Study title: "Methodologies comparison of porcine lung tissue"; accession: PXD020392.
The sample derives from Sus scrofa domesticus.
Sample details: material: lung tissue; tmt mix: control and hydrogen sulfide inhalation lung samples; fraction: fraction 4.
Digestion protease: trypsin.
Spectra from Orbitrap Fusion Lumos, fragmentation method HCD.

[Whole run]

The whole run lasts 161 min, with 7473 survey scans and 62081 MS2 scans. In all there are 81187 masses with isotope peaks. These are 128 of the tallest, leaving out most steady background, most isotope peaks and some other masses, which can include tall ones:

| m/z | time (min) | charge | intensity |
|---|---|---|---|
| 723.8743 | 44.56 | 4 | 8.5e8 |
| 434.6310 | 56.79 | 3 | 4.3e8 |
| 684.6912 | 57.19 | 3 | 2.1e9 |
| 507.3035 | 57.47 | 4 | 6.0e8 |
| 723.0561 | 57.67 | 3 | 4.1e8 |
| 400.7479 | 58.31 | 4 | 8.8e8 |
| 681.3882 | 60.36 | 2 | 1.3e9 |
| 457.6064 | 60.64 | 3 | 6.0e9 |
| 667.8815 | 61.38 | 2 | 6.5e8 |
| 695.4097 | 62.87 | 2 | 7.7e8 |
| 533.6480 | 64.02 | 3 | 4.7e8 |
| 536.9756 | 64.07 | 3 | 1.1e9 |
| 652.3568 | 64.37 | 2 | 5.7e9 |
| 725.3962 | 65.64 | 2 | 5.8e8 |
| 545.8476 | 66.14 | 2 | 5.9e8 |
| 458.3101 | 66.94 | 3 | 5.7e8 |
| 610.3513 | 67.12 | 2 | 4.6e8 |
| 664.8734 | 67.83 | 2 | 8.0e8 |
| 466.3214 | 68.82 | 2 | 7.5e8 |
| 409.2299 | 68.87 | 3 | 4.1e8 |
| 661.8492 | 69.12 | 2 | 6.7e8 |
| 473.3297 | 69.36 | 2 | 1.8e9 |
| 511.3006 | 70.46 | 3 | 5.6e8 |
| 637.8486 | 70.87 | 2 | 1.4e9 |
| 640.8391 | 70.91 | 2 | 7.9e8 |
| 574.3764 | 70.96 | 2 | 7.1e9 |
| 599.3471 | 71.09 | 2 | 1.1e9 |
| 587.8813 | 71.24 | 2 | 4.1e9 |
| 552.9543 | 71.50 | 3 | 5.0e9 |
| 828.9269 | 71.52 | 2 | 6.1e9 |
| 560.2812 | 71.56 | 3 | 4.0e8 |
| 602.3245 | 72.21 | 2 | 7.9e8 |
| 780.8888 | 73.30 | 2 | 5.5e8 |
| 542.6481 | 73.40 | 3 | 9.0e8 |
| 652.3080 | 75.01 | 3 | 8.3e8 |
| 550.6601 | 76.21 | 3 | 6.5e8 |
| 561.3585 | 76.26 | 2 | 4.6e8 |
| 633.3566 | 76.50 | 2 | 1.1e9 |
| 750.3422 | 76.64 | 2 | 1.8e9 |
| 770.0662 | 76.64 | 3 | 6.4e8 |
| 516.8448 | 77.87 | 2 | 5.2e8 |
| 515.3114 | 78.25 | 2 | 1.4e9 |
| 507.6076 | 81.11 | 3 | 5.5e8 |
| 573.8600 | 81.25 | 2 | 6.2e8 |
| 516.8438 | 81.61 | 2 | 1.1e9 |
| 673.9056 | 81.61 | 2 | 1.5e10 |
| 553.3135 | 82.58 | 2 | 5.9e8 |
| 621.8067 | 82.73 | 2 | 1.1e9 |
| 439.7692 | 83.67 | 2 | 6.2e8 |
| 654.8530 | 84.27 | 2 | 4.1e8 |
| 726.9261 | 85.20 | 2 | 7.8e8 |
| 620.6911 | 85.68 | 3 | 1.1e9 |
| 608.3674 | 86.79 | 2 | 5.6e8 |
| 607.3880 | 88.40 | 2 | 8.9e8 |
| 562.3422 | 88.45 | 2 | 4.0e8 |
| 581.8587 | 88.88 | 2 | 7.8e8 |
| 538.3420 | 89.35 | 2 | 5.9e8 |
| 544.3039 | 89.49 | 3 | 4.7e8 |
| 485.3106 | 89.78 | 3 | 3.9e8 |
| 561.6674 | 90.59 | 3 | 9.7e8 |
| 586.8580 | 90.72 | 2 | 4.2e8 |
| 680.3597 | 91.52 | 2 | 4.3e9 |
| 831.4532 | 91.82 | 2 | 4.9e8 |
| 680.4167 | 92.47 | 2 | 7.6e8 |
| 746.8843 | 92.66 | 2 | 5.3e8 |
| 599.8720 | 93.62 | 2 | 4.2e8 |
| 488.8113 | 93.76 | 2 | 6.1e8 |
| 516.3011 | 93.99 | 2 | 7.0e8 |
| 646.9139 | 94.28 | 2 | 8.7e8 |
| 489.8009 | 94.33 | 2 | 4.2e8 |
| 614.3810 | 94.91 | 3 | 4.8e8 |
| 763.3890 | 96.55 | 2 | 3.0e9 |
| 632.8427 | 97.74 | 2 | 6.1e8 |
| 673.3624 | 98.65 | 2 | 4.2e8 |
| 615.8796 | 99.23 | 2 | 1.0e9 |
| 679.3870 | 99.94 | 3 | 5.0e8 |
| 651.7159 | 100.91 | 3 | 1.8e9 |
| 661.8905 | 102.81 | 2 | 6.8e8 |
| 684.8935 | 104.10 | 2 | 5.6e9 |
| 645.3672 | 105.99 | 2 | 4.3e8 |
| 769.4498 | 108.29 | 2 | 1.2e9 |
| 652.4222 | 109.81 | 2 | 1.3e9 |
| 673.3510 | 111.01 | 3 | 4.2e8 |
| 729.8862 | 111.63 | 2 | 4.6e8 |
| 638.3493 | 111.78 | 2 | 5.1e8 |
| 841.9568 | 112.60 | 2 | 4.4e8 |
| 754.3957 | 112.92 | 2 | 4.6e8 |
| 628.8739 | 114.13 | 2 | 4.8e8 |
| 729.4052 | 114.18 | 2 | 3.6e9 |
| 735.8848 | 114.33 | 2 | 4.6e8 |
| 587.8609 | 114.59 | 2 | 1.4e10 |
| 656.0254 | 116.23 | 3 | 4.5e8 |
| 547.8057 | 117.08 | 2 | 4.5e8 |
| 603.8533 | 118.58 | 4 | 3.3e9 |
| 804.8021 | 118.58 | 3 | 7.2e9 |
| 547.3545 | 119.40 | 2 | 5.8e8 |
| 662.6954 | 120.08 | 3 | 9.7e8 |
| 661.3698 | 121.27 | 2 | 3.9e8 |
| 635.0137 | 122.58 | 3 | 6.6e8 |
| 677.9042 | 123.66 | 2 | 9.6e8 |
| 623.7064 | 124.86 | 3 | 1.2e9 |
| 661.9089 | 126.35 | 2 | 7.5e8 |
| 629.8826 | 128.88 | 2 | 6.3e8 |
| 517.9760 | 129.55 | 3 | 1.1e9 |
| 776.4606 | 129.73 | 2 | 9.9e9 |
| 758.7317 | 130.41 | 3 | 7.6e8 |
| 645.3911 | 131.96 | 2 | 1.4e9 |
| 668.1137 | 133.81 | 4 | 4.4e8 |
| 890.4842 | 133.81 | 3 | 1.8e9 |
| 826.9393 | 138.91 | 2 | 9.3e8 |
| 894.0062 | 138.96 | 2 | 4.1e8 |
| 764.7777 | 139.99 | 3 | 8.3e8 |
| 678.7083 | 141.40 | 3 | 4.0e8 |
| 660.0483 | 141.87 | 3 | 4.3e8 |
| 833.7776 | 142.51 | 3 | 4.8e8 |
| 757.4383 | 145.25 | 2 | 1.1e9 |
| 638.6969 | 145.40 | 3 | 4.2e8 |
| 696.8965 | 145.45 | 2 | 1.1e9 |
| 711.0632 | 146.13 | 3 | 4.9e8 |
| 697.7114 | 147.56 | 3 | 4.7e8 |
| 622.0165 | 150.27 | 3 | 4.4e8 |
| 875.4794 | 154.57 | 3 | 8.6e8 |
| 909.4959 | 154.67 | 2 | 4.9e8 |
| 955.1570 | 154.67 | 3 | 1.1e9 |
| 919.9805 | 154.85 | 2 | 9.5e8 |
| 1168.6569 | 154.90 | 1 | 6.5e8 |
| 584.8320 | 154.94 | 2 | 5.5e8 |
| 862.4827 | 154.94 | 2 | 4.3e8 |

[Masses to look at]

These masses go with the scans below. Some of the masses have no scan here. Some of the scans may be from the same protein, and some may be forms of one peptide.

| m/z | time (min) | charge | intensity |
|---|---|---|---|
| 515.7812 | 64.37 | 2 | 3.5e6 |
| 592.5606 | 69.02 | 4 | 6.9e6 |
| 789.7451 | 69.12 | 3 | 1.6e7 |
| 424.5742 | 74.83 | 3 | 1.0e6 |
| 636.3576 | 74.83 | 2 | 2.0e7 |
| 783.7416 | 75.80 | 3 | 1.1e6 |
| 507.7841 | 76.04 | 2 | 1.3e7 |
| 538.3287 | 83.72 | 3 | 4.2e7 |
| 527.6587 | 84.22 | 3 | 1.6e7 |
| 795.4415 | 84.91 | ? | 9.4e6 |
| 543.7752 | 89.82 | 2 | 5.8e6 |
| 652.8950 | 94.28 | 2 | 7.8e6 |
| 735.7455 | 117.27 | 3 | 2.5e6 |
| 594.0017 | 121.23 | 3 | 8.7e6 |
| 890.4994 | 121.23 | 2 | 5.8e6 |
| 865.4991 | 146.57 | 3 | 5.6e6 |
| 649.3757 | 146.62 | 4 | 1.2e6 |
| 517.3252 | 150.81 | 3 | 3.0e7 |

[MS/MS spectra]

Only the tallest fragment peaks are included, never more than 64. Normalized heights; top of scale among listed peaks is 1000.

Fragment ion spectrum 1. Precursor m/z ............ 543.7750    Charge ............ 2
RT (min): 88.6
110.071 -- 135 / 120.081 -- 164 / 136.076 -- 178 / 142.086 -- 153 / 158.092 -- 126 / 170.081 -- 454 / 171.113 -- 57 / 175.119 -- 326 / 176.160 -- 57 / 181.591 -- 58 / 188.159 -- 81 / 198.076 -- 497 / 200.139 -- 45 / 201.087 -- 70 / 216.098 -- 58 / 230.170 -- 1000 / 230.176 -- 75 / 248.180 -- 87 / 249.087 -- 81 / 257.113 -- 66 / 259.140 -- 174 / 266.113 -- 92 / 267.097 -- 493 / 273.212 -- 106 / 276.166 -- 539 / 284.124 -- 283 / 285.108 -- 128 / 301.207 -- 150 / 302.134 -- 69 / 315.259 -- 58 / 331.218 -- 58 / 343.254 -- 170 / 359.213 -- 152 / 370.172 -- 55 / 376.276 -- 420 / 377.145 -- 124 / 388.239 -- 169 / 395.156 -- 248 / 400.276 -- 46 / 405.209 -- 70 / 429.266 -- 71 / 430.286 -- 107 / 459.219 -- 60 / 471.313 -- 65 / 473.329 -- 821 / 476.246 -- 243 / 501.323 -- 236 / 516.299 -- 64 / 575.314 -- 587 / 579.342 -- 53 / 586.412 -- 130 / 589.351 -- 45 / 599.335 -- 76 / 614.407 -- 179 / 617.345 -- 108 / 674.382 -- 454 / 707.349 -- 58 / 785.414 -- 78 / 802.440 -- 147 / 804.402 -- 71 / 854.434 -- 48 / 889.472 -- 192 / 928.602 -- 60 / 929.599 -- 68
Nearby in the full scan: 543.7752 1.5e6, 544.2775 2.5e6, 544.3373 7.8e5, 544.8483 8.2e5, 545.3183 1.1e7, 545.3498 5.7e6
Best hit: not identified

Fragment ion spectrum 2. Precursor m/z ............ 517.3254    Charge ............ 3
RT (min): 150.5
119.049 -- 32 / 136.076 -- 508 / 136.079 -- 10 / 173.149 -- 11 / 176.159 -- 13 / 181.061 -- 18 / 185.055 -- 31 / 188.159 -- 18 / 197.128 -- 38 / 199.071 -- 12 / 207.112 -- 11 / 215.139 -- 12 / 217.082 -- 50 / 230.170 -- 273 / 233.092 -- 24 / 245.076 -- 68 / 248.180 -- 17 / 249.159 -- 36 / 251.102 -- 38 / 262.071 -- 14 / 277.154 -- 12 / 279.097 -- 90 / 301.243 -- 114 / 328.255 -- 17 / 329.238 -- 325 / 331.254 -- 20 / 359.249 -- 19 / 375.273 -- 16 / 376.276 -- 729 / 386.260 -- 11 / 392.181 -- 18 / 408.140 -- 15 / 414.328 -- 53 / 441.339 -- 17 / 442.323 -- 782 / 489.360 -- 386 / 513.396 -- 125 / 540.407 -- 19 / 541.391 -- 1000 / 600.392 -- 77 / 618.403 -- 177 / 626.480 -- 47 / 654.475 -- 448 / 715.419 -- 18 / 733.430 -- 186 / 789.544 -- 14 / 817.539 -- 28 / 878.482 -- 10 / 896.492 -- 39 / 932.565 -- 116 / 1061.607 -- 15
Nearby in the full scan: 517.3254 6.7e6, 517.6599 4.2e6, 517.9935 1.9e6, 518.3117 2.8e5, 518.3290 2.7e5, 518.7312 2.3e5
Best hit: (+229.16)-VLVLYDELK(+229.16)
Chance of being right: 0.70
Alternative assignments: (+229.16)-VLVLYDEIK(+229.16) (confidence 0.30)
Source protein: ADP/ATP translocase 3 (SLC25A6, Q6QRN9)
Assignments, taking the likeliest candidate:
541.391: b3
442.323: b2
376.276: y1
136.076: immonium Y
654.475: b4
489.360: y2
329.238: b1
230.170: tag ion
733.430: y4
618.403: y3
513.396: a3
932.565: b6
301.243: a1
279.097: internal-YD
600.392: y3-H2O
245.076: internal-DE
414.328: a2
217.082: internal-DE-CO
626.480: a4
896.492: y5
251.102: internal-YD-CO
249.159: internal-LY-CO
817.539: b5
359.249: y1-NH3
715.419: y4-H2O
392.181: internal-LYD
1061.607: b7
408.140: internal-YDE
789.544: a5
277.154: internal-LY
878.482: y5-H2O

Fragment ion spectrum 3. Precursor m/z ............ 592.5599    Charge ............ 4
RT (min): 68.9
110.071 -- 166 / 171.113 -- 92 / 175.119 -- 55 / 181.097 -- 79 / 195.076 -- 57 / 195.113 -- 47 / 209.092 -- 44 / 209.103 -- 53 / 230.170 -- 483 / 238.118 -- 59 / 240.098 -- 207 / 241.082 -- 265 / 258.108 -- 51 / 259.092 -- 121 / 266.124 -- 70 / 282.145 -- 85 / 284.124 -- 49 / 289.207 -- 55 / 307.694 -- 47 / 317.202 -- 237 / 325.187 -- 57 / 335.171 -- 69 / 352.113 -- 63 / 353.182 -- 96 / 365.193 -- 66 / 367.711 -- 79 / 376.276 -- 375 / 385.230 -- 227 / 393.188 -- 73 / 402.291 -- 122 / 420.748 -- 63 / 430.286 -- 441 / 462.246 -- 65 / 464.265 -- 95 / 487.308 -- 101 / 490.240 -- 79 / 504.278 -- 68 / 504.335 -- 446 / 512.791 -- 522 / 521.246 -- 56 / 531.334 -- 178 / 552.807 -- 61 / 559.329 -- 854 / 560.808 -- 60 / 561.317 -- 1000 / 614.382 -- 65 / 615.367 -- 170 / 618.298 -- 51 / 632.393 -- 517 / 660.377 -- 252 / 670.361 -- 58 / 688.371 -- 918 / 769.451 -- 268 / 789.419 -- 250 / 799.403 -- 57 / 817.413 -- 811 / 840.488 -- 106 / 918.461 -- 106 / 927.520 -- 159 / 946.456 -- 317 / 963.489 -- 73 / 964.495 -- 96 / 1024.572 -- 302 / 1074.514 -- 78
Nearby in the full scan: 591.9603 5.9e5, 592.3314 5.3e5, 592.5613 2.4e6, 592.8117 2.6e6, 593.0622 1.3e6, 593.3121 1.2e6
Best hit: (+229.16)-SLEEEEQATPPSAHQQK(+229.16)
Chance of being right: 0.99
Source protein: Nestin (NES, I3LNY6)
Assignments:
561.317: y8++
688.371: b4
559.329: b3
817.413: b5
512.791: y7++
632.393: y3
230.170: tag ion
504.335: y2
430.286: b2
376.276: y1
946.456: b6
1024.572: y7
769.451: y4
241.082: internal-EE-H2O
660.377: a4
789.419: a5
317.202: b1
385.230: y4++
240.098: internal-EQ-H2O
531.334: a3
615.367: y3-NH3
110.071: immonium H
927.520: y6
402.291: a2
259.092: internal-EE
918.461: a6
840.488: y5
487.308: y2-NH3
353.182: internal-PPSA
464.265: y6++
282.145: internal-PPS
490.240: internal-PPSAH
1074.514: b7
393.188: internal-PSAH
266.124: internal-HQ
504.278: y7-NH3++
614.382: y3-H2O
420.748: y5++
552.807: y8-NH3++
670.361: b4-H2O
799.403: b5-H2O
521.246: internal-PSAHQ
289.207: a1
209.103: internal-AH
258.108: internal-EQ
618.298: internal-PPSAHQ
195.113: internal-PP

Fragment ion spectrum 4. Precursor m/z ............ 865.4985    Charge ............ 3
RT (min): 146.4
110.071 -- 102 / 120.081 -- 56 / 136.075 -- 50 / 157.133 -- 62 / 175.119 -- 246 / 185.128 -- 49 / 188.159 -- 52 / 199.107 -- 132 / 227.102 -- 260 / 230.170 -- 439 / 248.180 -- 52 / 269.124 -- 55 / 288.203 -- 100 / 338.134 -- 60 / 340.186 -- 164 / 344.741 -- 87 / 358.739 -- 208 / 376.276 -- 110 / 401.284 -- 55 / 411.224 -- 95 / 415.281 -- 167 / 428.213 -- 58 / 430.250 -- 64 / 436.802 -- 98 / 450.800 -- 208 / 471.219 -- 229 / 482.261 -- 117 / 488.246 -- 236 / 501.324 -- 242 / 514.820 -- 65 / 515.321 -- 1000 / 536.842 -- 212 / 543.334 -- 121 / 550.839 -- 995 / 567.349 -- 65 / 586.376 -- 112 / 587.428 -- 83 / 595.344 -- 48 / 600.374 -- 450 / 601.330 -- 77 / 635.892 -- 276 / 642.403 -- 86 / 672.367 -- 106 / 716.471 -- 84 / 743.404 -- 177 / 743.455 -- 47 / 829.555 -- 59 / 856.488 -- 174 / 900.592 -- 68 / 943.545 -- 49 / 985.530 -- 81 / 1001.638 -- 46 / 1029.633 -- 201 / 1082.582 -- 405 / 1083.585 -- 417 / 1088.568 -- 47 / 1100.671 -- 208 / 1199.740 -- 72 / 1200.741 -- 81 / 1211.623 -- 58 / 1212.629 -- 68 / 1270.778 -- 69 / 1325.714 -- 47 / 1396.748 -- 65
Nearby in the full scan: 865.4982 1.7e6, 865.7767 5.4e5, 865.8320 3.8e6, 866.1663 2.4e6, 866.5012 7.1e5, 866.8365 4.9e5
Best hit: (+229.16)-K(+229.16)ELAEAVALEPELAALPSER
Chance of being right: 0.99
Source protein: Nestin (NES, I3LNY6)
Assignments:
515.321: b5++
550.839: b6++
600.374: b7++
230.170: tag ion
1083.585: y10 13C
1082.582: y10
635.892: b8++
227.102: internal-EP
175.119: y1
488.246: y4
471.219: y4-NH3
450.800: b4++
1100.671: b6
358.739: b2++
1029.633: b5
743.404: y7
856.488: y8
415.281: b3++
340.186: internal-LEP
199.107: internal-EP-CO
482.261: internal-PELAA
672.367: y6
411.224: internal-ALEP
716.471: b2
587.428: b1
1200.741: b7 13C
985.530: y9
601.330: y5
1199.740: b7
1270.778: b8
1212.629: y11 13C
900.592: b4
157.133: internal-LA-CO
829.555: b3
1211.623: y11
185.128: internal-LA
595.344: internal-PELAAL
1001.638: a5

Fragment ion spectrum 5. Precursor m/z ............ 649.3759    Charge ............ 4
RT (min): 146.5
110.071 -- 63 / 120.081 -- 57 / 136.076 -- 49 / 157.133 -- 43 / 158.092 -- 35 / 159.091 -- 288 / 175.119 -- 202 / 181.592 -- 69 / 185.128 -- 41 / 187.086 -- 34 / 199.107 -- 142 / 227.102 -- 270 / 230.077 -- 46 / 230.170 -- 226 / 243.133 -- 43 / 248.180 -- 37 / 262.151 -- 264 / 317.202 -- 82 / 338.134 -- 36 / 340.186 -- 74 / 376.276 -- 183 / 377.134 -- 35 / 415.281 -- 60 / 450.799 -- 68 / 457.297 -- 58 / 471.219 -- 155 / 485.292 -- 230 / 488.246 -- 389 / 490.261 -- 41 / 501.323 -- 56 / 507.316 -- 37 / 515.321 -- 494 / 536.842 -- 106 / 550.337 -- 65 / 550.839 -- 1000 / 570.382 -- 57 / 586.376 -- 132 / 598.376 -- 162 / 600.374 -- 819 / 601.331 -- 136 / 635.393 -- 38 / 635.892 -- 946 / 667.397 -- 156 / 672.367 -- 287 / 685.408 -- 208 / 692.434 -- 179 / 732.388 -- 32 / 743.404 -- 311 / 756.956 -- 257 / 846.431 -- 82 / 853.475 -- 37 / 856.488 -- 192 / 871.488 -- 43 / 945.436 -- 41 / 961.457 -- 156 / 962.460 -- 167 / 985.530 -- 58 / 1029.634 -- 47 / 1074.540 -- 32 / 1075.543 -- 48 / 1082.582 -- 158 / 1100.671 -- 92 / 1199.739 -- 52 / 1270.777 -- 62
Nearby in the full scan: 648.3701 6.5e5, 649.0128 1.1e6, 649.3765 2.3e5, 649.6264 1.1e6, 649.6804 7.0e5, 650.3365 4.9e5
The same neutral mass as scan 4, in a different charge state and at about the same time. Recurring here: scan 4's y1, y4, y5, y6, y7, y8, y9 and y10.
Best hit: (+229.16)-K(+229.16)ELAEAVALEPELAALPSER
Chance of being right: 0.99
Source protein: Nestin (NES, I3LNY6)
Assignments:
550.839: b6++
635.892: b8++
600.374: b7++
515.321: b5++
488.246: y4
743.404: y7
672.367: y6
227.102: internal-EP
756.956: b10++
230.170: tag ion
175.119: y1
856.488: y8
692.434: b9++
1082.582: y10
471.219: y4-NH3
199.107: internal-EP-CO
601.331: y5
1100.671: b6
340.186: internal-LEP
450.799: b4++
1270.777: b8
415.281: b3++
985.530: y9
1199.739: b7
1029.634: b5
243.133: internal-EL
157.133: internal-LA-CO
185.128: internal-LA
158.092: y1-NH3

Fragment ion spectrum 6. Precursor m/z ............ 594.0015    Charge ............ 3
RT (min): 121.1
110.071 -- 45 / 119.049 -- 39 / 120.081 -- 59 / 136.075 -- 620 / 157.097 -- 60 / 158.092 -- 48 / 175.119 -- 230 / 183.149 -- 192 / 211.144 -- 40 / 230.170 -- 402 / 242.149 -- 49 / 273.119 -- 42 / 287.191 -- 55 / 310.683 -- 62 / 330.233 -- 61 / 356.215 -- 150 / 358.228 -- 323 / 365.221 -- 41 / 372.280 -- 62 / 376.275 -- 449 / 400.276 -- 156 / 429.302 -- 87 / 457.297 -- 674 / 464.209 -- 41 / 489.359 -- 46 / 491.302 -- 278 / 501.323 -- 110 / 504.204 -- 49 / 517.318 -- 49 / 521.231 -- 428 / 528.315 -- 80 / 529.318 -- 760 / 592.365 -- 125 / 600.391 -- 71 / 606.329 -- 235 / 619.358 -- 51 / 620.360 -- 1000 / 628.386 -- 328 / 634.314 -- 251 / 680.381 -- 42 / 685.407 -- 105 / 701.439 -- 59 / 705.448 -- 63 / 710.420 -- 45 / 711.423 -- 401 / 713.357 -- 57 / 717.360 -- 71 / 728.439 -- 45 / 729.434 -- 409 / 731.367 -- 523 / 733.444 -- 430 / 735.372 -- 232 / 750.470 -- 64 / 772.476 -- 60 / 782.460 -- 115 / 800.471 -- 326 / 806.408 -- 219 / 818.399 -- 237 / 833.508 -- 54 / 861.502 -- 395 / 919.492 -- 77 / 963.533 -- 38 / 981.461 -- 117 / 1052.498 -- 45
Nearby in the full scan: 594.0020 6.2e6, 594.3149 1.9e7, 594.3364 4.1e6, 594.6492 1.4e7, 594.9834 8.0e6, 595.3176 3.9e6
Best hit: (+229.16)-QVYIQLAEDDK(+229.16)
Chance of being right: 0.99
Source protein: Transcription factor A, mitochondrial (TFAM, Q5D144)
Assignments:
620.360: b3
457.297: b2
136.075: immonium Y
376.275: y1
733.444: b4
230.170: tag ion
861.502: b5
358.228: b1
491.302: y2
606.329: y3
735.372: y4
806.408: y5
592.365: a3
429.302: a2
919.492: y6
717.360: y4-H2O
705.448: a4
330.233: a1
833.508: a5
242.149: internal-IQ
Likely also present: (+229.16)-GLEVTAYSPLGSSDR (3+, m/z 594.32): y1 175.119, b2 400.276, y4 464.209, y5 521.231, b3 529.318, b4 628.386, y6 634.314, b5 729.434, y7 731.367, b6 800.471, y8 818.399, b7 963.533, y9 981.461, y10 1052.498

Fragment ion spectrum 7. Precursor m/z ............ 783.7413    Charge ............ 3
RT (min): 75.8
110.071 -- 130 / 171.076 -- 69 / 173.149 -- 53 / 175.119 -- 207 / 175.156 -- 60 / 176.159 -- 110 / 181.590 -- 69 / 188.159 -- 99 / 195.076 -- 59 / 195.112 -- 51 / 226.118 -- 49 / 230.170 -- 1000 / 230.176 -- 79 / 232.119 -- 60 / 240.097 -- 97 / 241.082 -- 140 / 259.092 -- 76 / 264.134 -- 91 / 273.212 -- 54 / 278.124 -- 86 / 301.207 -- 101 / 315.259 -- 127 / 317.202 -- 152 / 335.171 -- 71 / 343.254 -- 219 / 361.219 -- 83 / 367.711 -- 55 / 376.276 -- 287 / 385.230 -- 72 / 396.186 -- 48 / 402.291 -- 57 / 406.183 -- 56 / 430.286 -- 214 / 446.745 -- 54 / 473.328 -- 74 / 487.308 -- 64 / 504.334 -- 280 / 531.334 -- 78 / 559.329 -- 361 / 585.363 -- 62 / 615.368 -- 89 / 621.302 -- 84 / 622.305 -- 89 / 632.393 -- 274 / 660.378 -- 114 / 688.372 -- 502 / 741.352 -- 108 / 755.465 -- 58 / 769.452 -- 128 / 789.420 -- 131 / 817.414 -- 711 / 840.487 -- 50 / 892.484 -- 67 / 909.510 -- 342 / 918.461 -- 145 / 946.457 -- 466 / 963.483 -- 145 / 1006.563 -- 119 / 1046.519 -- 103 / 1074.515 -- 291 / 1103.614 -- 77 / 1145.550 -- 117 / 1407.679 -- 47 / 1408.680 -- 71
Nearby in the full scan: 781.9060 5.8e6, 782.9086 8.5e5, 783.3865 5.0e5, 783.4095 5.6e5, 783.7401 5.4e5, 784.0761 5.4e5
Against scan 3, this peptide measures about 18.01 Da lighter. The peaks in common include scan 3's b6, b7, y1, y2, y3, y4, y4++ and y5. Moved by the same mass: that scan's y6 to 909.510, y7 to 1006.563.
Best hit: (+229.16)-SLEEEEQATPPS(-18.01)AHQQK(+229.16)
Chance of being right: 0.90
Source protein: Nestin (NES, I3LNY6)
Assignments:
230.170: tag ion
817.414: b5
688.372: b4
946.457: b6
559.329: b3
909.510: y6
1074.515: b7
376.276: y1
504.334: y2
632.393: y3
430.286: b2
317.202: b1
918.461: a6
241.082: internal-EE-H2O
789.420: a5
110.071: immonium H
769.452: y4
1006.563: y7
1145.550: b8
660.378: a4
1046.519: a7
264.134: internal-PPS(-18.01)
615.368: y3-NH3
278.124: internal-S(-18.01)AH
531.334: a3
1103.614: y8
259.092: internal-EE
385.230: y4++
335.171: internal-PPS(-18.01)A
892.484: y6-NH3
487.308: y2-NH3
402.291: a2
406.183: internal-S(-18.01)AHQ
446.745: y6-NH3++
195.112: internal-PP
840.487: y5

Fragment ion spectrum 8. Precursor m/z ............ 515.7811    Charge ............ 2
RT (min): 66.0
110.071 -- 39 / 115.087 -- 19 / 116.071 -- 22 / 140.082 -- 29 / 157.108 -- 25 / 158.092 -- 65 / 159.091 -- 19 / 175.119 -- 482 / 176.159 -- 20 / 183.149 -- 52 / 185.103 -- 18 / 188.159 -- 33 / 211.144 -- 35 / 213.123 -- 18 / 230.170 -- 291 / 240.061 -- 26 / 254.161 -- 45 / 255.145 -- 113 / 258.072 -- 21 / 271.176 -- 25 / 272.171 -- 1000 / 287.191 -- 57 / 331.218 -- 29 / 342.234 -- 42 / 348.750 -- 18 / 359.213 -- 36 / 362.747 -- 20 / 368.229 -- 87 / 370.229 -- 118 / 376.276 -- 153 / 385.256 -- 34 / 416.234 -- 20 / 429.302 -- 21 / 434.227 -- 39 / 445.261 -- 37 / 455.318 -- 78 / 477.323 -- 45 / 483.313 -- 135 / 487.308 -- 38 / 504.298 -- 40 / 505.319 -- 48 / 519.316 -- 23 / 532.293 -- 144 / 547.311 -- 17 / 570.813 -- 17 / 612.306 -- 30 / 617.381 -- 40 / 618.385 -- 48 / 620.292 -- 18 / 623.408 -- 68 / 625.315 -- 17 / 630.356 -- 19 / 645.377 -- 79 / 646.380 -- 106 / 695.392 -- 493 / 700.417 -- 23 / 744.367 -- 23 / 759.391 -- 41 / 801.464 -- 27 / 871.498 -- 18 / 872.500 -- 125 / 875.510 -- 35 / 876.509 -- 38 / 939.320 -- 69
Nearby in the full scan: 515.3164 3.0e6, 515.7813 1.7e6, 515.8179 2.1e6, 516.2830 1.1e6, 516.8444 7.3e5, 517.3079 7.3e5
Best hit: (+229.16)-GM(+15.99)LPDPR
Chance of being right: 0.60
Source protein: ADP/ATP translocase 3 (SLC25A6, Q6QRN9), if the peptide is right
Assignments:
272.171: y2
695.392: b5-CH4SO
175.119: y1
230.170: tag ion
483.313: b3-CH4SO
370.229: b2-CH4SO
255.145: y2-NH3
158.092: y1-NH3
287.191: b1
254.161: y2-H2O
759.391: b5
434.227: b2
157.108: y1-H2O
519.316: a3
744.367: y6
547.311: b3

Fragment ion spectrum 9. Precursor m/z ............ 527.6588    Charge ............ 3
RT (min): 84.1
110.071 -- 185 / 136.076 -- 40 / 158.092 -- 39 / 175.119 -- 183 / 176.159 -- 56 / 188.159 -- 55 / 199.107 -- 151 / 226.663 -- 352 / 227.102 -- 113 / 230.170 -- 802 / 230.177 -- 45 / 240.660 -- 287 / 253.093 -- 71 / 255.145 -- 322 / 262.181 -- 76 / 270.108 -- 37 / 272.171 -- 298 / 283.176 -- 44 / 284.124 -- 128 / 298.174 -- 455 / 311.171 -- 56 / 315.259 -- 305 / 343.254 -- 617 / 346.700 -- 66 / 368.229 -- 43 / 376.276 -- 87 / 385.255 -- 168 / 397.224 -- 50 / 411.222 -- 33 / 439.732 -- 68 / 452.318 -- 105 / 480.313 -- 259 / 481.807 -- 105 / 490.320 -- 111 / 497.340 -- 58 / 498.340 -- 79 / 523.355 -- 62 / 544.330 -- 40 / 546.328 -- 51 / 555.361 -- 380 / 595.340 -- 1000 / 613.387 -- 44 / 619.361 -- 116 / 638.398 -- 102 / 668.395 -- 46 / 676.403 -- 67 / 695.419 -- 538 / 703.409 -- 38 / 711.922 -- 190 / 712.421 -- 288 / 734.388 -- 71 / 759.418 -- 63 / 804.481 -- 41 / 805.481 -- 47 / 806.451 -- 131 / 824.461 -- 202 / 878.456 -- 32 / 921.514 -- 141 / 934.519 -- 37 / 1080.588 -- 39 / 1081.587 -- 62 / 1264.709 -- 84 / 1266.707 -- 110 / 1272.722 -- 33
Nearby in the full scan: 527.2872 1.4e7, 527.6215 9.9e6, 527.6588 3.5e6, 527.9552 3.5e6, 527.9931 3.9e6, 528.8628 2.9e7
Best hit: (+229.16)-IFK(+229.16)DEGGK(+229.16)
Chance of being right: 0.90
Source protein: ADP/ATP translocase 3 (SLC25A6, Q6QRN9)
Assignments:
230.170: tag ion
343.254: b1
315.259: a1
619.361: y4
490.320: b2
481.807: b4++
376.276: y1
734.388: y5
546.328: b5++
Likely also present: (+229.16)-LHDPEGM(+15.99)GIIPR (3+, m/z 527.29): y1 175.119, y2 272.171, y3 385.255, b2 480.313, y4 498.340, y5 555.361, b3 595.340, y7 759.418, b6 878.456

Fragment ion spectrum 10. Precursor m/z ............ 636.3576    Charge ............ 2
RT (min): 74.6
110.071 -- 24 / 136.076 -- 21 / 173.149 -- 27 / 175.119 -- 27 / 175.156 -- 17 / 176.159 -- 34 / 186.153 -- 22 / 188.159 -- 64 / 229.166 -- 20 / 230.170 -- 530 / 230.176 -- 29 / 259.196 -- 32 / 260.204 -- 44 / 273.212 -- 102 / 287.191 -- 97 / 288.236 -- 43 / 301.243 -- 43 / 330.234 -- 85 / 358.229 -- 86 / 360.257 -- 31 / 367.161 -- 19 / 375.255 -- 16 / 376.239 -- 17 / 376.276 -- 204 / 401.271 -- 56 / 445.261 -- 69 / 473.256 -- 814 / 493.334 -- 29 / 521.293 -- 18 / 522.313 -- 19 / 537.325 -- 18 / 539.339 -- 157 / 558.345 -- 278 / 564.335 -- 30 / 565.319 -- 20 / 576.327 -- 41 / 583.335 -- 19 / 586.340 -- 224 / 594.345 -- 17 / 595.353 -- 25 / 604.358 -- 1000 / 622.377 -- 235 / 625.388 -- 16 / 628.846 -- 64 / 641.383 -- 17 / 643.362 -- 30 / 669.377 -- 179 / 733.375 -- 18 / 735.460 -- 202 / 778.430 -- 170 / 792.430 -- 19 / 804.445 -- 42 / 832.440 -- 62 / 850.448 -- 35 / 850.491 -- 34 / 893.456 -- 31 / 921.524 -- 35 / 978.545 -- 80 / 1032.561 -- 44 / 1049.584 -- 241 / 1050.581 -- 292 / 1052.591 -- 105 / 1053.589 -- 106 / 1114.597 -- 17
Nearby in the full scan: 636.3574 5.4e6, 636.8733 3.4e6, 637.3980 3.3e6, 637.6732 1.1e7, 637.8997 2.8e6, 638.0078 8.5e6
Best hit: (+229.16)-GADIM(+15.99)YK(+229.16)
Chance of being right: 0.99
Source protein: ADP/ATP translocase 3 (SLC25A6, Q6QRN9)
Assignments:
604.358: precursor-CH4SO++
473.256: b3
230.170: tag ion
558.345: a4
622.377: y3-CH4SO
586.340: b4
376.276: y1
735.460: y4-CH4SO
669.377: b5-CH4SO
539.339: y2
287.191: b1
358.229: b2
330.234: a2
445.261: a3
832.440: b6-CH4SO
921.524: y6-CH4SO
850.491: y5-CH4SO
259.196: a1
136.076: immonium Y
522.313: y2-NH3
733.375: b5

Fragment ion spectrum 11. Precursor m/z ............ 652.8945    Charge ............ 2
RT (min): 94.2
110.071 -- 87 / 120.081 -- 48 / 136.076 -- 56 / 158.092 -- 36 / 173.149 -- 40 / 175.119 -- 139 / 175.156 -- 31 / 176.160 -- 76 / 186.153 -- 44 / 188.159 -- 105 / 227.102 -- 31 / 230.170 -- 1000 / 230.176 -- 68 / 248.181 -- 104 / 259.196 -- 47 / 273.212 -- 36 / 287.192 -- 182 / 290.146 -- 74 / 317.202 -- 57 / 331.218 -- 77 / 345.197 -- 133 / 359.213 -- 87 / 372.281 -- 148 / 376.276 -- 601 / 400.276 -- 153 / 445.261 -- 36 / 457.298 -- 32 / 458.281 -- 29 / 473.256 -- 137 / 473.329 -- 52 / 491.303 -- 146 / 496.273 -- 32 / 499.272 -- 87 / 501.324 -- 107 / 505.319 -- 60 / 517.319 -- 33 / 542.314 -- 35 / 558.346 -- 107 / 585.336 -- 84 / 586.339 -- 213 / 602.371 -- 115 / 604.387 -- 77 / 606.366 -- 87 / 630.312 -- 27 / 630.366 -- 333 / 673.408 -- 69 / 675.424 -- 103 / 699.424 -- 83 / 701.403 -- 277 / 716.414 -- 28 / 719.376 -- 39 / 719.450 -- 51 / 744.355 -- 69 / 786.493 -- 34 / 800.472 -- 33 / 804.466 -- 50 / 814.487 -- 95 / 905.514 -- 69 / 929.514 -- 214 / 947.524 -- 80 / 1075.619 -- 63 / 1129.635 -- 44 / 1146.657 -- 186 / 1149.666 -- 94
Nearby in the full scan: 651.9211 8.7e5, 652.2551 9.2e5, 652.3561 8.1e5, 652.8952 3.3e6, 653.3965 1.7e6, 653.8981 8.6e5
Best hit: (+229.16)-ENLLTEK(+229.16)
Chance of being right: 0.99
Source protein: Tumor suppressor candidate 3 (TUSC3, A0A8D1XCI6)
Assignments:
230.170: tag ion
376.276: y1
929.514: b6
586.339: b3
473.256: b2
558.346: a3
606.366: y3
359.213: b1
699.424: b4
331.218: a1
505.319: y2
719.450: y4
445.261: a2
800.472: b5

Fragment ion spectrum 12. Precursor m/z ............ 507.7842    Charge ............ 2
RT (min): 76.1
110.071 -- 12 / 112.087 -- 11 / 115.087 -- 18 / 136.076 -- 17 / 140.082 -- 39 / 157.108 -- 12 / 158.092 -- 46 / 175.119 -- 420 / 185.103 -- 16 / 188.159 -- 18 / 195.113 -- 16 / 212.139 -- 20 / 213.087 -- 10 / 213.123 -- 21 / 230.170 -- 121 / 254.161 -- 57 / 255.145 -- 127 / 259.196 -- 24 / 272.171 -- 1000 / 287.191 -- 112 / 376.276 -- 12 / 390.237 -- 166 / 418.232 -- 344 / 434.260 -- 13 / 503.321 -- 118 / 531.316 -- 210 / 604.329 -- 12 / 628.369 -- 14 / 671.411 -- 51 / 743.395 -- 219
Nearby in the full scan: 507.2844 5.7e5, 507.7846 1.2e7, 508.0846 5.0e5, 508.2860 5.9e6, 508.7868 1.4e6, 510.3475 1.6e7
Best hit: (+229.16)-GMLPDPR
Chance of being right: 0.80
Source protein: ADP/ATP translocase 3 (SLC25A6, Q6QRN9), if the peptide is right
Assignments:
272.171: y2
175.119: y1
418.232: b2
743.395: b5
531.316: b3
390.237: a2
255.145: y2-NH3
230.170: tag ion
503.321: a3
287.191: b1
254.161: y2-H2O
158.092: y1-NH3
259.196: a1
628.369: b4
157.108: y1-H2O
112.087: immonium R-NH3
213.087: internal-PD

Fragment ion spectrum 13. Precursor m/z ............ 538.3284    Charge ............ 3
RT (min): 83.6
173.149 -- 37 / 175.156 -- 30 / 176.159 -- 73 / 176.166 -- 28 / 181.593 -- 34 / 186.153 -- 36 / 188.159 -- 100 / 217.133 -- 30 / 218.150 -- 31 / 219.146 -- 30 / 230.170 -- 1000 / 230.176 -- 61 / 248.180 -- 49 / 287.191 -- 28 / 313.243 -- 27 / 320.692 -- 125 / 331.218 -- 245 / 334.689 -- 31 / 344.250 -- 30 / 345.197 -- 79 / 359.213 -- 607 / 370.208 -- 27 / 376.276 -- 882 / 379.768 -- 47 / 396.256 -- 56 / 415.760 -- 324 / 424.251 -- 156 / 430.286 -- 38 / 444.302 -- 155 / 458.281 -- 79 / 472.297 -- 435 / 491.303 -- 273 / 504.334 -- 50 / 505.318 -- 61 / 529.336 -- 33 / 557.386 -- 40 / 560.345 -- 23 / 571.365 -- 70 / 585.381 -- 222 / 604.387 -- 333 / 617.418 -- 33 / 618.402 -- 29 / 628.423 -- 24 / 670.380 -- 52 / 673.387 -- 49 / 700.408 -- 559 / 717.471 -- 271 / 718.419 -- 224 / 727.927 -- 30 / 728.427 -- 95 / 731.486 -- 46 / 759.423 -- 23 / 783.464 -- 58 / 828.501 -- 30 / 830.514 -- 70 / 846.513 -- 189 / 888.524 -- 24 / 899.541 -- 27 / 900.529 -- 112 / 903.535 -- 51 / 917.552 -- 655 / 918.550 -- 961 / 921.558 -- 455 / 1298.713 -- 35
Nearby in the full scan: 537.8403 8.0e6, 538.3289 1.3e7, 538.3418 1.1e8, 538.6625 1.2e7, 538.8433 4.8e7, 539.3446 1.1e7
Best hit: (+229.16)-K(+229.16)GADIMYK(+229.16)
Chance of being right: 0.90
Source protein: ADP/ATP translocase 3 (SLC25A6, Q6QRN9)
Assignments:
230.170: tag ion
376.276: y1
472.297: b5++
415.760: b4++
830.514: b4
783.464: y4
670.380: y3

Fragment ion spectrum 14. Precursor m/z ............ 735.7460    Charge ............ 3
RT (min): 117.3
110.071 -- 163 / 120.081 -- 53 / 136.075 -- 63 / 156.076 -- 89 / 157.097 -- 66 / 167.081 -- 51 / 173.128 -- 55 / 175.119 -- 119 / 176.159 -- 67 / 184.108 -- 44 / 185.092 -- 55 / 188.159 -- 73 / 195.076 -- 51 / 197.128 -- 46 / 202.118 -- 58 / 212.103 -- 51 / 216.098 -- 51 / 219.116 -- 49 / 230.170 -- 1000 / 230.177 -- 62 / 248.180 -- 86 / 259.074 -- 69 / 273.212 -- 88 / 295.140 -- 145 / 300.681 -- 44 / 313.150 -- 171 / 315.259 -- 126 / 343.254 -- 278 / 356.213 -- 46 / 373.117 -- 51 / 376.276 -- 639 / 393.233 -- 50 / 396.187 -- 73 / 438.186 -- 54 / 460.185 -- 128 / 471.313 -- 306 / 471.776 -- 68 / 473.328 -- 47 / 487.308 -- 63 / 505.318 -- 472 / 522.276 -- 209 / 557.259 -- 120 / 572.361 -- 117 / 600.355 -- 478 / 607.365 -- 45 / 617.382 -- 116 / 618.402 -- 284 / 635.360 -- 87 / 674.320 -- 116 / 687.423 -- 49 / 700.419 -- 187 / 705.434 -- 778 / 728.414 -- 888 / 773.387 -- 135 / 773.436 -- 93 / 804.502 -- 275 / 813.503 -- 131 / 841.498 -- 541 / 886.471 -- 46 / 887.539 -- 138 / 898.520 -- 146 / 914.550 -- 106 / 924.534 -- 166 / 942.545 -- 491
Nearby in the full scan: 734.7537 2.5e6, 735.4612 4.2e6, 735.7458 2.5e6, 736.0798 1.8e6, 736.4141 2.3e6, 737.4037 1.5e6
Best hit: (+229.16)-IQEQLTPSQM(+15.99)VSLEK(+229.16)
Chance of being right: 0.99
Source protein: Transcription factor A, mitochondrial (TFAM, Q5D144)
Assignments:
230.170: tag ion
728.414: b4
705.434: y4
376.276: y1
841.498: b5
942.545: b6
600.355: b3
505.318: y2
471.313: b2
618.402: y3
343.254: b1
804.502: y5
700.419: a4
313.150: internal-PSQ
924.534: b6-H2O
295.140: internal-PSQ-H2O
887.539: y6-CH4SO
813.503: a5
460.185: internal-PSQM(+15.99)
315.259: a1
572.361: a3
914.550: a6
157.097: internal-PS-CO
487.308: y2-H2O
185.092: internal-PS
216.098: internal-SQ
167.081: internal-PS-H2O
687.423: y4-H2O

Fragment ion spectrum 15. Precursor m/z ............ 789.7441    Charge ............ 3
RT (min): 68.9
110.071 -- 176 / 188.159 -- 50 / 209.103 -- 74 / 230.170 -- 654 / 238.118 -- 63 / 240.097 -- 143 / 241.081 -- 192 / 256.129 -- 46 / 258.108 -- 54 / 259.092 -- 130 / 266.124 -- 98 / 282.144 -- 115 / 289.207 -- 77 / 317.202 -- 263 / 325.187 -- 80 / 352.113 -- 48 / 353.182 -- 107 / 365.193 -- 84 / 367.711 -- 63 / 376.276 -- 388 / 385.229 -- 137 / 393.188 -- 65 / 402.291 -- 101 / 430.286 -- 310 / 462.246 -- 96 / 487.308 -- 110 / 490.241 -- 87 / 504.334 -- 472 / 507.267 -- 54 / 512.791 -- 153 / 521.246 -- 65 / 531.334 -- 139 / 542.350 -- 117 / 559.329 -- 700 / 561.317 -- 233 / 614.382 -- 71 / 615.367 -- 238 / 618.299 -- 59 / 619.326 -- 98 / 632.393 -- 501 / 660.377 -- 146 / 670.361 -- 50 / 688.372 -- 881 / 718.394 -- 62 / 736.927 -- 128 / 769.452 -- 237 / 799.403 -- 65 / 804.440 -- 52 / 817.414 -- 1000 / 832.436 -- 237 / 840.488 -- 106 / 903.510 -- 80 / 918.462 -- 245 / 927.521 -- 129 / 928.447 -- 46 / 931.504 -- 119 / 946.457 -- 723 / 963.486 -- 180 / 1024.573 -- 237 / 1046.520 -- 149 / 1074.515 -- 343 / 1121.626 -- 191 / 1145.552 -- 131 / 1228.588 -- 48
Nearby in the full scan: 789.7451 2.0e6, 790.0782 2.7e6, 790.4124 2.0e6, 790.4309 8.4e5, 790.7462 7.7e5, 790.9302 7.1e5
The same neutral mass as scan 3, in a different charge state and at about the same time. Shared peaks include scan 3's y3, y4, y4++, y5, y6, y7, y7++ and y8++.
Best hit: (+229.16)-SLEEEEQATPPSAHQQK(+229.16)
Chance of being right: 0.99
Source protein: Nestin (NES, I3LNY6)
Assignments:
817.414: b5
688.372: b4
946.457: b6
559.329: b3
230.170: tag ion
632.393: y3
504.334: y2
376.276: y1
1074.515: b7
430.286: b2
317.202: b1
918.462: a6
615.367: y3-NH3
769.452: y4
1024.573: y7
561.317: y8++
241.081: internal-EE-H2O
1121.626: y8
110.071: immonium H
512.791: y7++
1046.520: a7
660.377: a4
240.097: internal-EQ-H2O
531.334: a3
385.229: y4++
1145.552: b8
259.092: internal-EE
927.521: y6
282.144: internal-PPS
487.308: y2-NH3
353.182: internal-PPSA
840.488: y5
402.291: a2
266.124: internal-HQ
490.241: internal-PPSAH
289.207: a1
209.103: internal-AH
614.382: y3-H2O
521.246: internal-PSAHQ
393.188: internal-PSAH
799.403: b5-H2O
238.118: internal-PSA-H2O
618.299: internal-PPSAHQ
258.108: internal-EQ
670.361: b4-H2O
1228.588: b9-H2O
928.447: b6-H2O
256.129: internal-PSA

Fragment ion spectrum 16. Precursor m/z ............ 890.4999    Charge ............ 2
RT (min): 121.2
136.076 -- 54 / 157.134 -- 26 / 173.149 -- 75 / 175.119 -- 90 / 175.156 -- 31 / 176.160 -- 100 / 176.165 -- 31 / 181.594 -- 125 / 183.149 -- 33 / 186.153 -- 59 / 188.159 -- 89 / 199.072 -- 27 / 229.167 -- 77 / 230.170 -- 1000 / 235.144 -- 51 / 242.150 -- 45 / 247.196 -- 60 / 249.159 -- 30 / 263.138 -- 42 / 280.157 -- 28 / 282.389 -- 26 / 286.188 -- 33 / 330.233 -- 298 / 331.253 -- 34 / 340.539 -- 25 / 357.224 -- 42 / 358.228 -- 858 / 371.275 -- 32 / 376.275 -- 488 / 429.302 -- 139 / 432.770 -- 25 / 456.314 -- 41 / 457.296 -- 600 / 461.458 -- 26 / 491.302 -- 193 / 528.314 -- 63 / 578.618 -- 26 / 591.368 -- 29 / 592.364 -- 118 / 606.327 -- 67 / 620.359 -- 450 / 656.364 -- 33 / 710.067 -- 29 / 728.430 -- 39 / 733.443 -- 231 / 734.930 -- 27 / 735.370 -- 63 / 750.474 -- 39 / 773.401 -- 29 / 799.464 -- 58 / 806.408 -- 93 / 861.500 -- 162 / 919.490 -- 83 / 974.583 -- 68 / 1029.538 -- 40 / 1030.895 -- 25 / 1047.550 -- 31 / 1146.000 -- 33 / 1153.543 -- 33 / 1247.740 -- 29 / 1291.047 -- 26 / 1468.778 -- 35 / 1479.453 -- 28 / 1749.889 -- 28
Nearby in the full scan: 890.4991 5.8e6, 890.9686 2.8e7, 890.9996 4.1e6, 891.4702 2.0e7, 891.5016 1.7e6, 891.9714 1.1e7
The same neutral mass as scan 6, in a different charge state and at about the same time. Recurring here: scan 6's b4, b5, y1, y2, y3, y4, y5 and y6.
Best hit: (+229.16)-QVYIQLAEDDK(+229.16)
Chance of being right: 0.99
Source protein: Transcription factor A, mitochondrial (TFAM, Q5D144)
Assignments:
230.170: tag ion
358.228: b1
457.296: b2
376.275: y1
620.359: b3
330.233: a1
733.443: b4
491.302: y2
861.500: b5
429.302: a2
592.364: a3
806.408: y5
919.490: y6
974.583: b6
606.327: y3
735.370: y4
136.076: immonium Y
235.144: internal-VY-CO
242.150: internal-IQ
263.138: internal-VY
1029.538: y7-H2O
1047.550: y7

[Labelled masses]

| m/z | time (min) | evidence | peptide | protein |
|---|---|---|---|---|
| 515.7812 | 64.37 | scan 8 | (+229.16)-GM(+15.99)LPDPR (uncertain) | SLC25A6, if the peptide is right |
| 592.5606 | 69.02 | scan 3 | (+229.16)-SLEEEEQATPPSAHQQK(+229.16) | NES |
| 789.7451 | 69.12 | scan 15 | (+229.16)-SLEEEEQATPPSAHQQK(+229.16) | NES |
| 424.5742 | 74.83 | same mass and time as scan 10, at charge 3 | (+229.16)-GADIM(+15.99)YK(+229.16) | SLC25A6 |
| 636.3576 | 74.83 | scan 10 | (+229.16)-GADIM(+15.99)YK(+229.16) | SLC25A6 |
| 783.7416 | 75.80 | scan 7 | (+229.16)-SLEEEEQATPPS(-18.01)AHQQK(+229.16) | NES |
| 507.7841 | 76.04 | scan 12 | (+229.16)-GMLPDPR (uncertain) | SLC25A6, if the peptide is right |
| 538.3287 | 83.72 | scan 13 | (+229.16)-K(+229.16)GADIMYK(+229.16) | SLC25A6 |
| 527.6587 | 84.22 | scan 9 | (+229.16)-IFK(+229.16)DEGGK(+229.16) | SLC25A6 |
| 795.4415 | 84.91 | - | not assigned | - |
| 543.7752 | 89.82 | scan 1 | not assigned | - |
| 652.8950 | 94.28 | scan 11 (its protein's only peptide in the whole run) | (+229.16)-ENLLTEK(+229.16) | TUSC3 (rests on one peptide) |
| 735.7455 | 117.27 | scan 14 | (+229.16)-IQEQLTPSQM(+15.99)VSLEK(+229.16) | TFAM |
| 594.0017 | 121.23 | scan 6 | (+229.16)-QVYIQLAEDDK(+229.16) | TFAM |
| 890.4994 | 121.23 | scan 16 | (+229.16)-QVYIQLAEDDK(+229.16) | TFAM |
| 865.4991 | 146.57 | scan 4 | (+229.16)-K(+229.16)ELAEAVALEPELAALPSER | NES |
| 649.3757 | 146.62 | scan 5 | (+229.16)-K(+229.16)ELAEAVALEPELAALPSER | NES |
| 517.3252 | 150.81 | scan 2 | (+229.16)-VLVLYDELK(+229.16) (I or L uncertain) | SLC25A6 |

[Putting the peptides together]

- Scans 2, 9, 10 and 13: 4 peptides of ADP/ATP translocase 3 (SLC25A6, Q6QRN9). These scans cover residues 245-252, 261-268 and 287-295 of its 298 residues. Scans 8 and 12 may belong here too.
- Scans 3, 4, 5, 7 and 15: 2 peptides of Nestin (NES, I3LNY6). These scans cover residues 1074-1090 and 1282-1301 of its 1764 residues.
- Scans 6, 14 and 16: 2 peptides of Transcription factor A, mitochondrial (TFAM, Q5D144). These scans cover residues 117-131 and 198-208 of its 246 residues.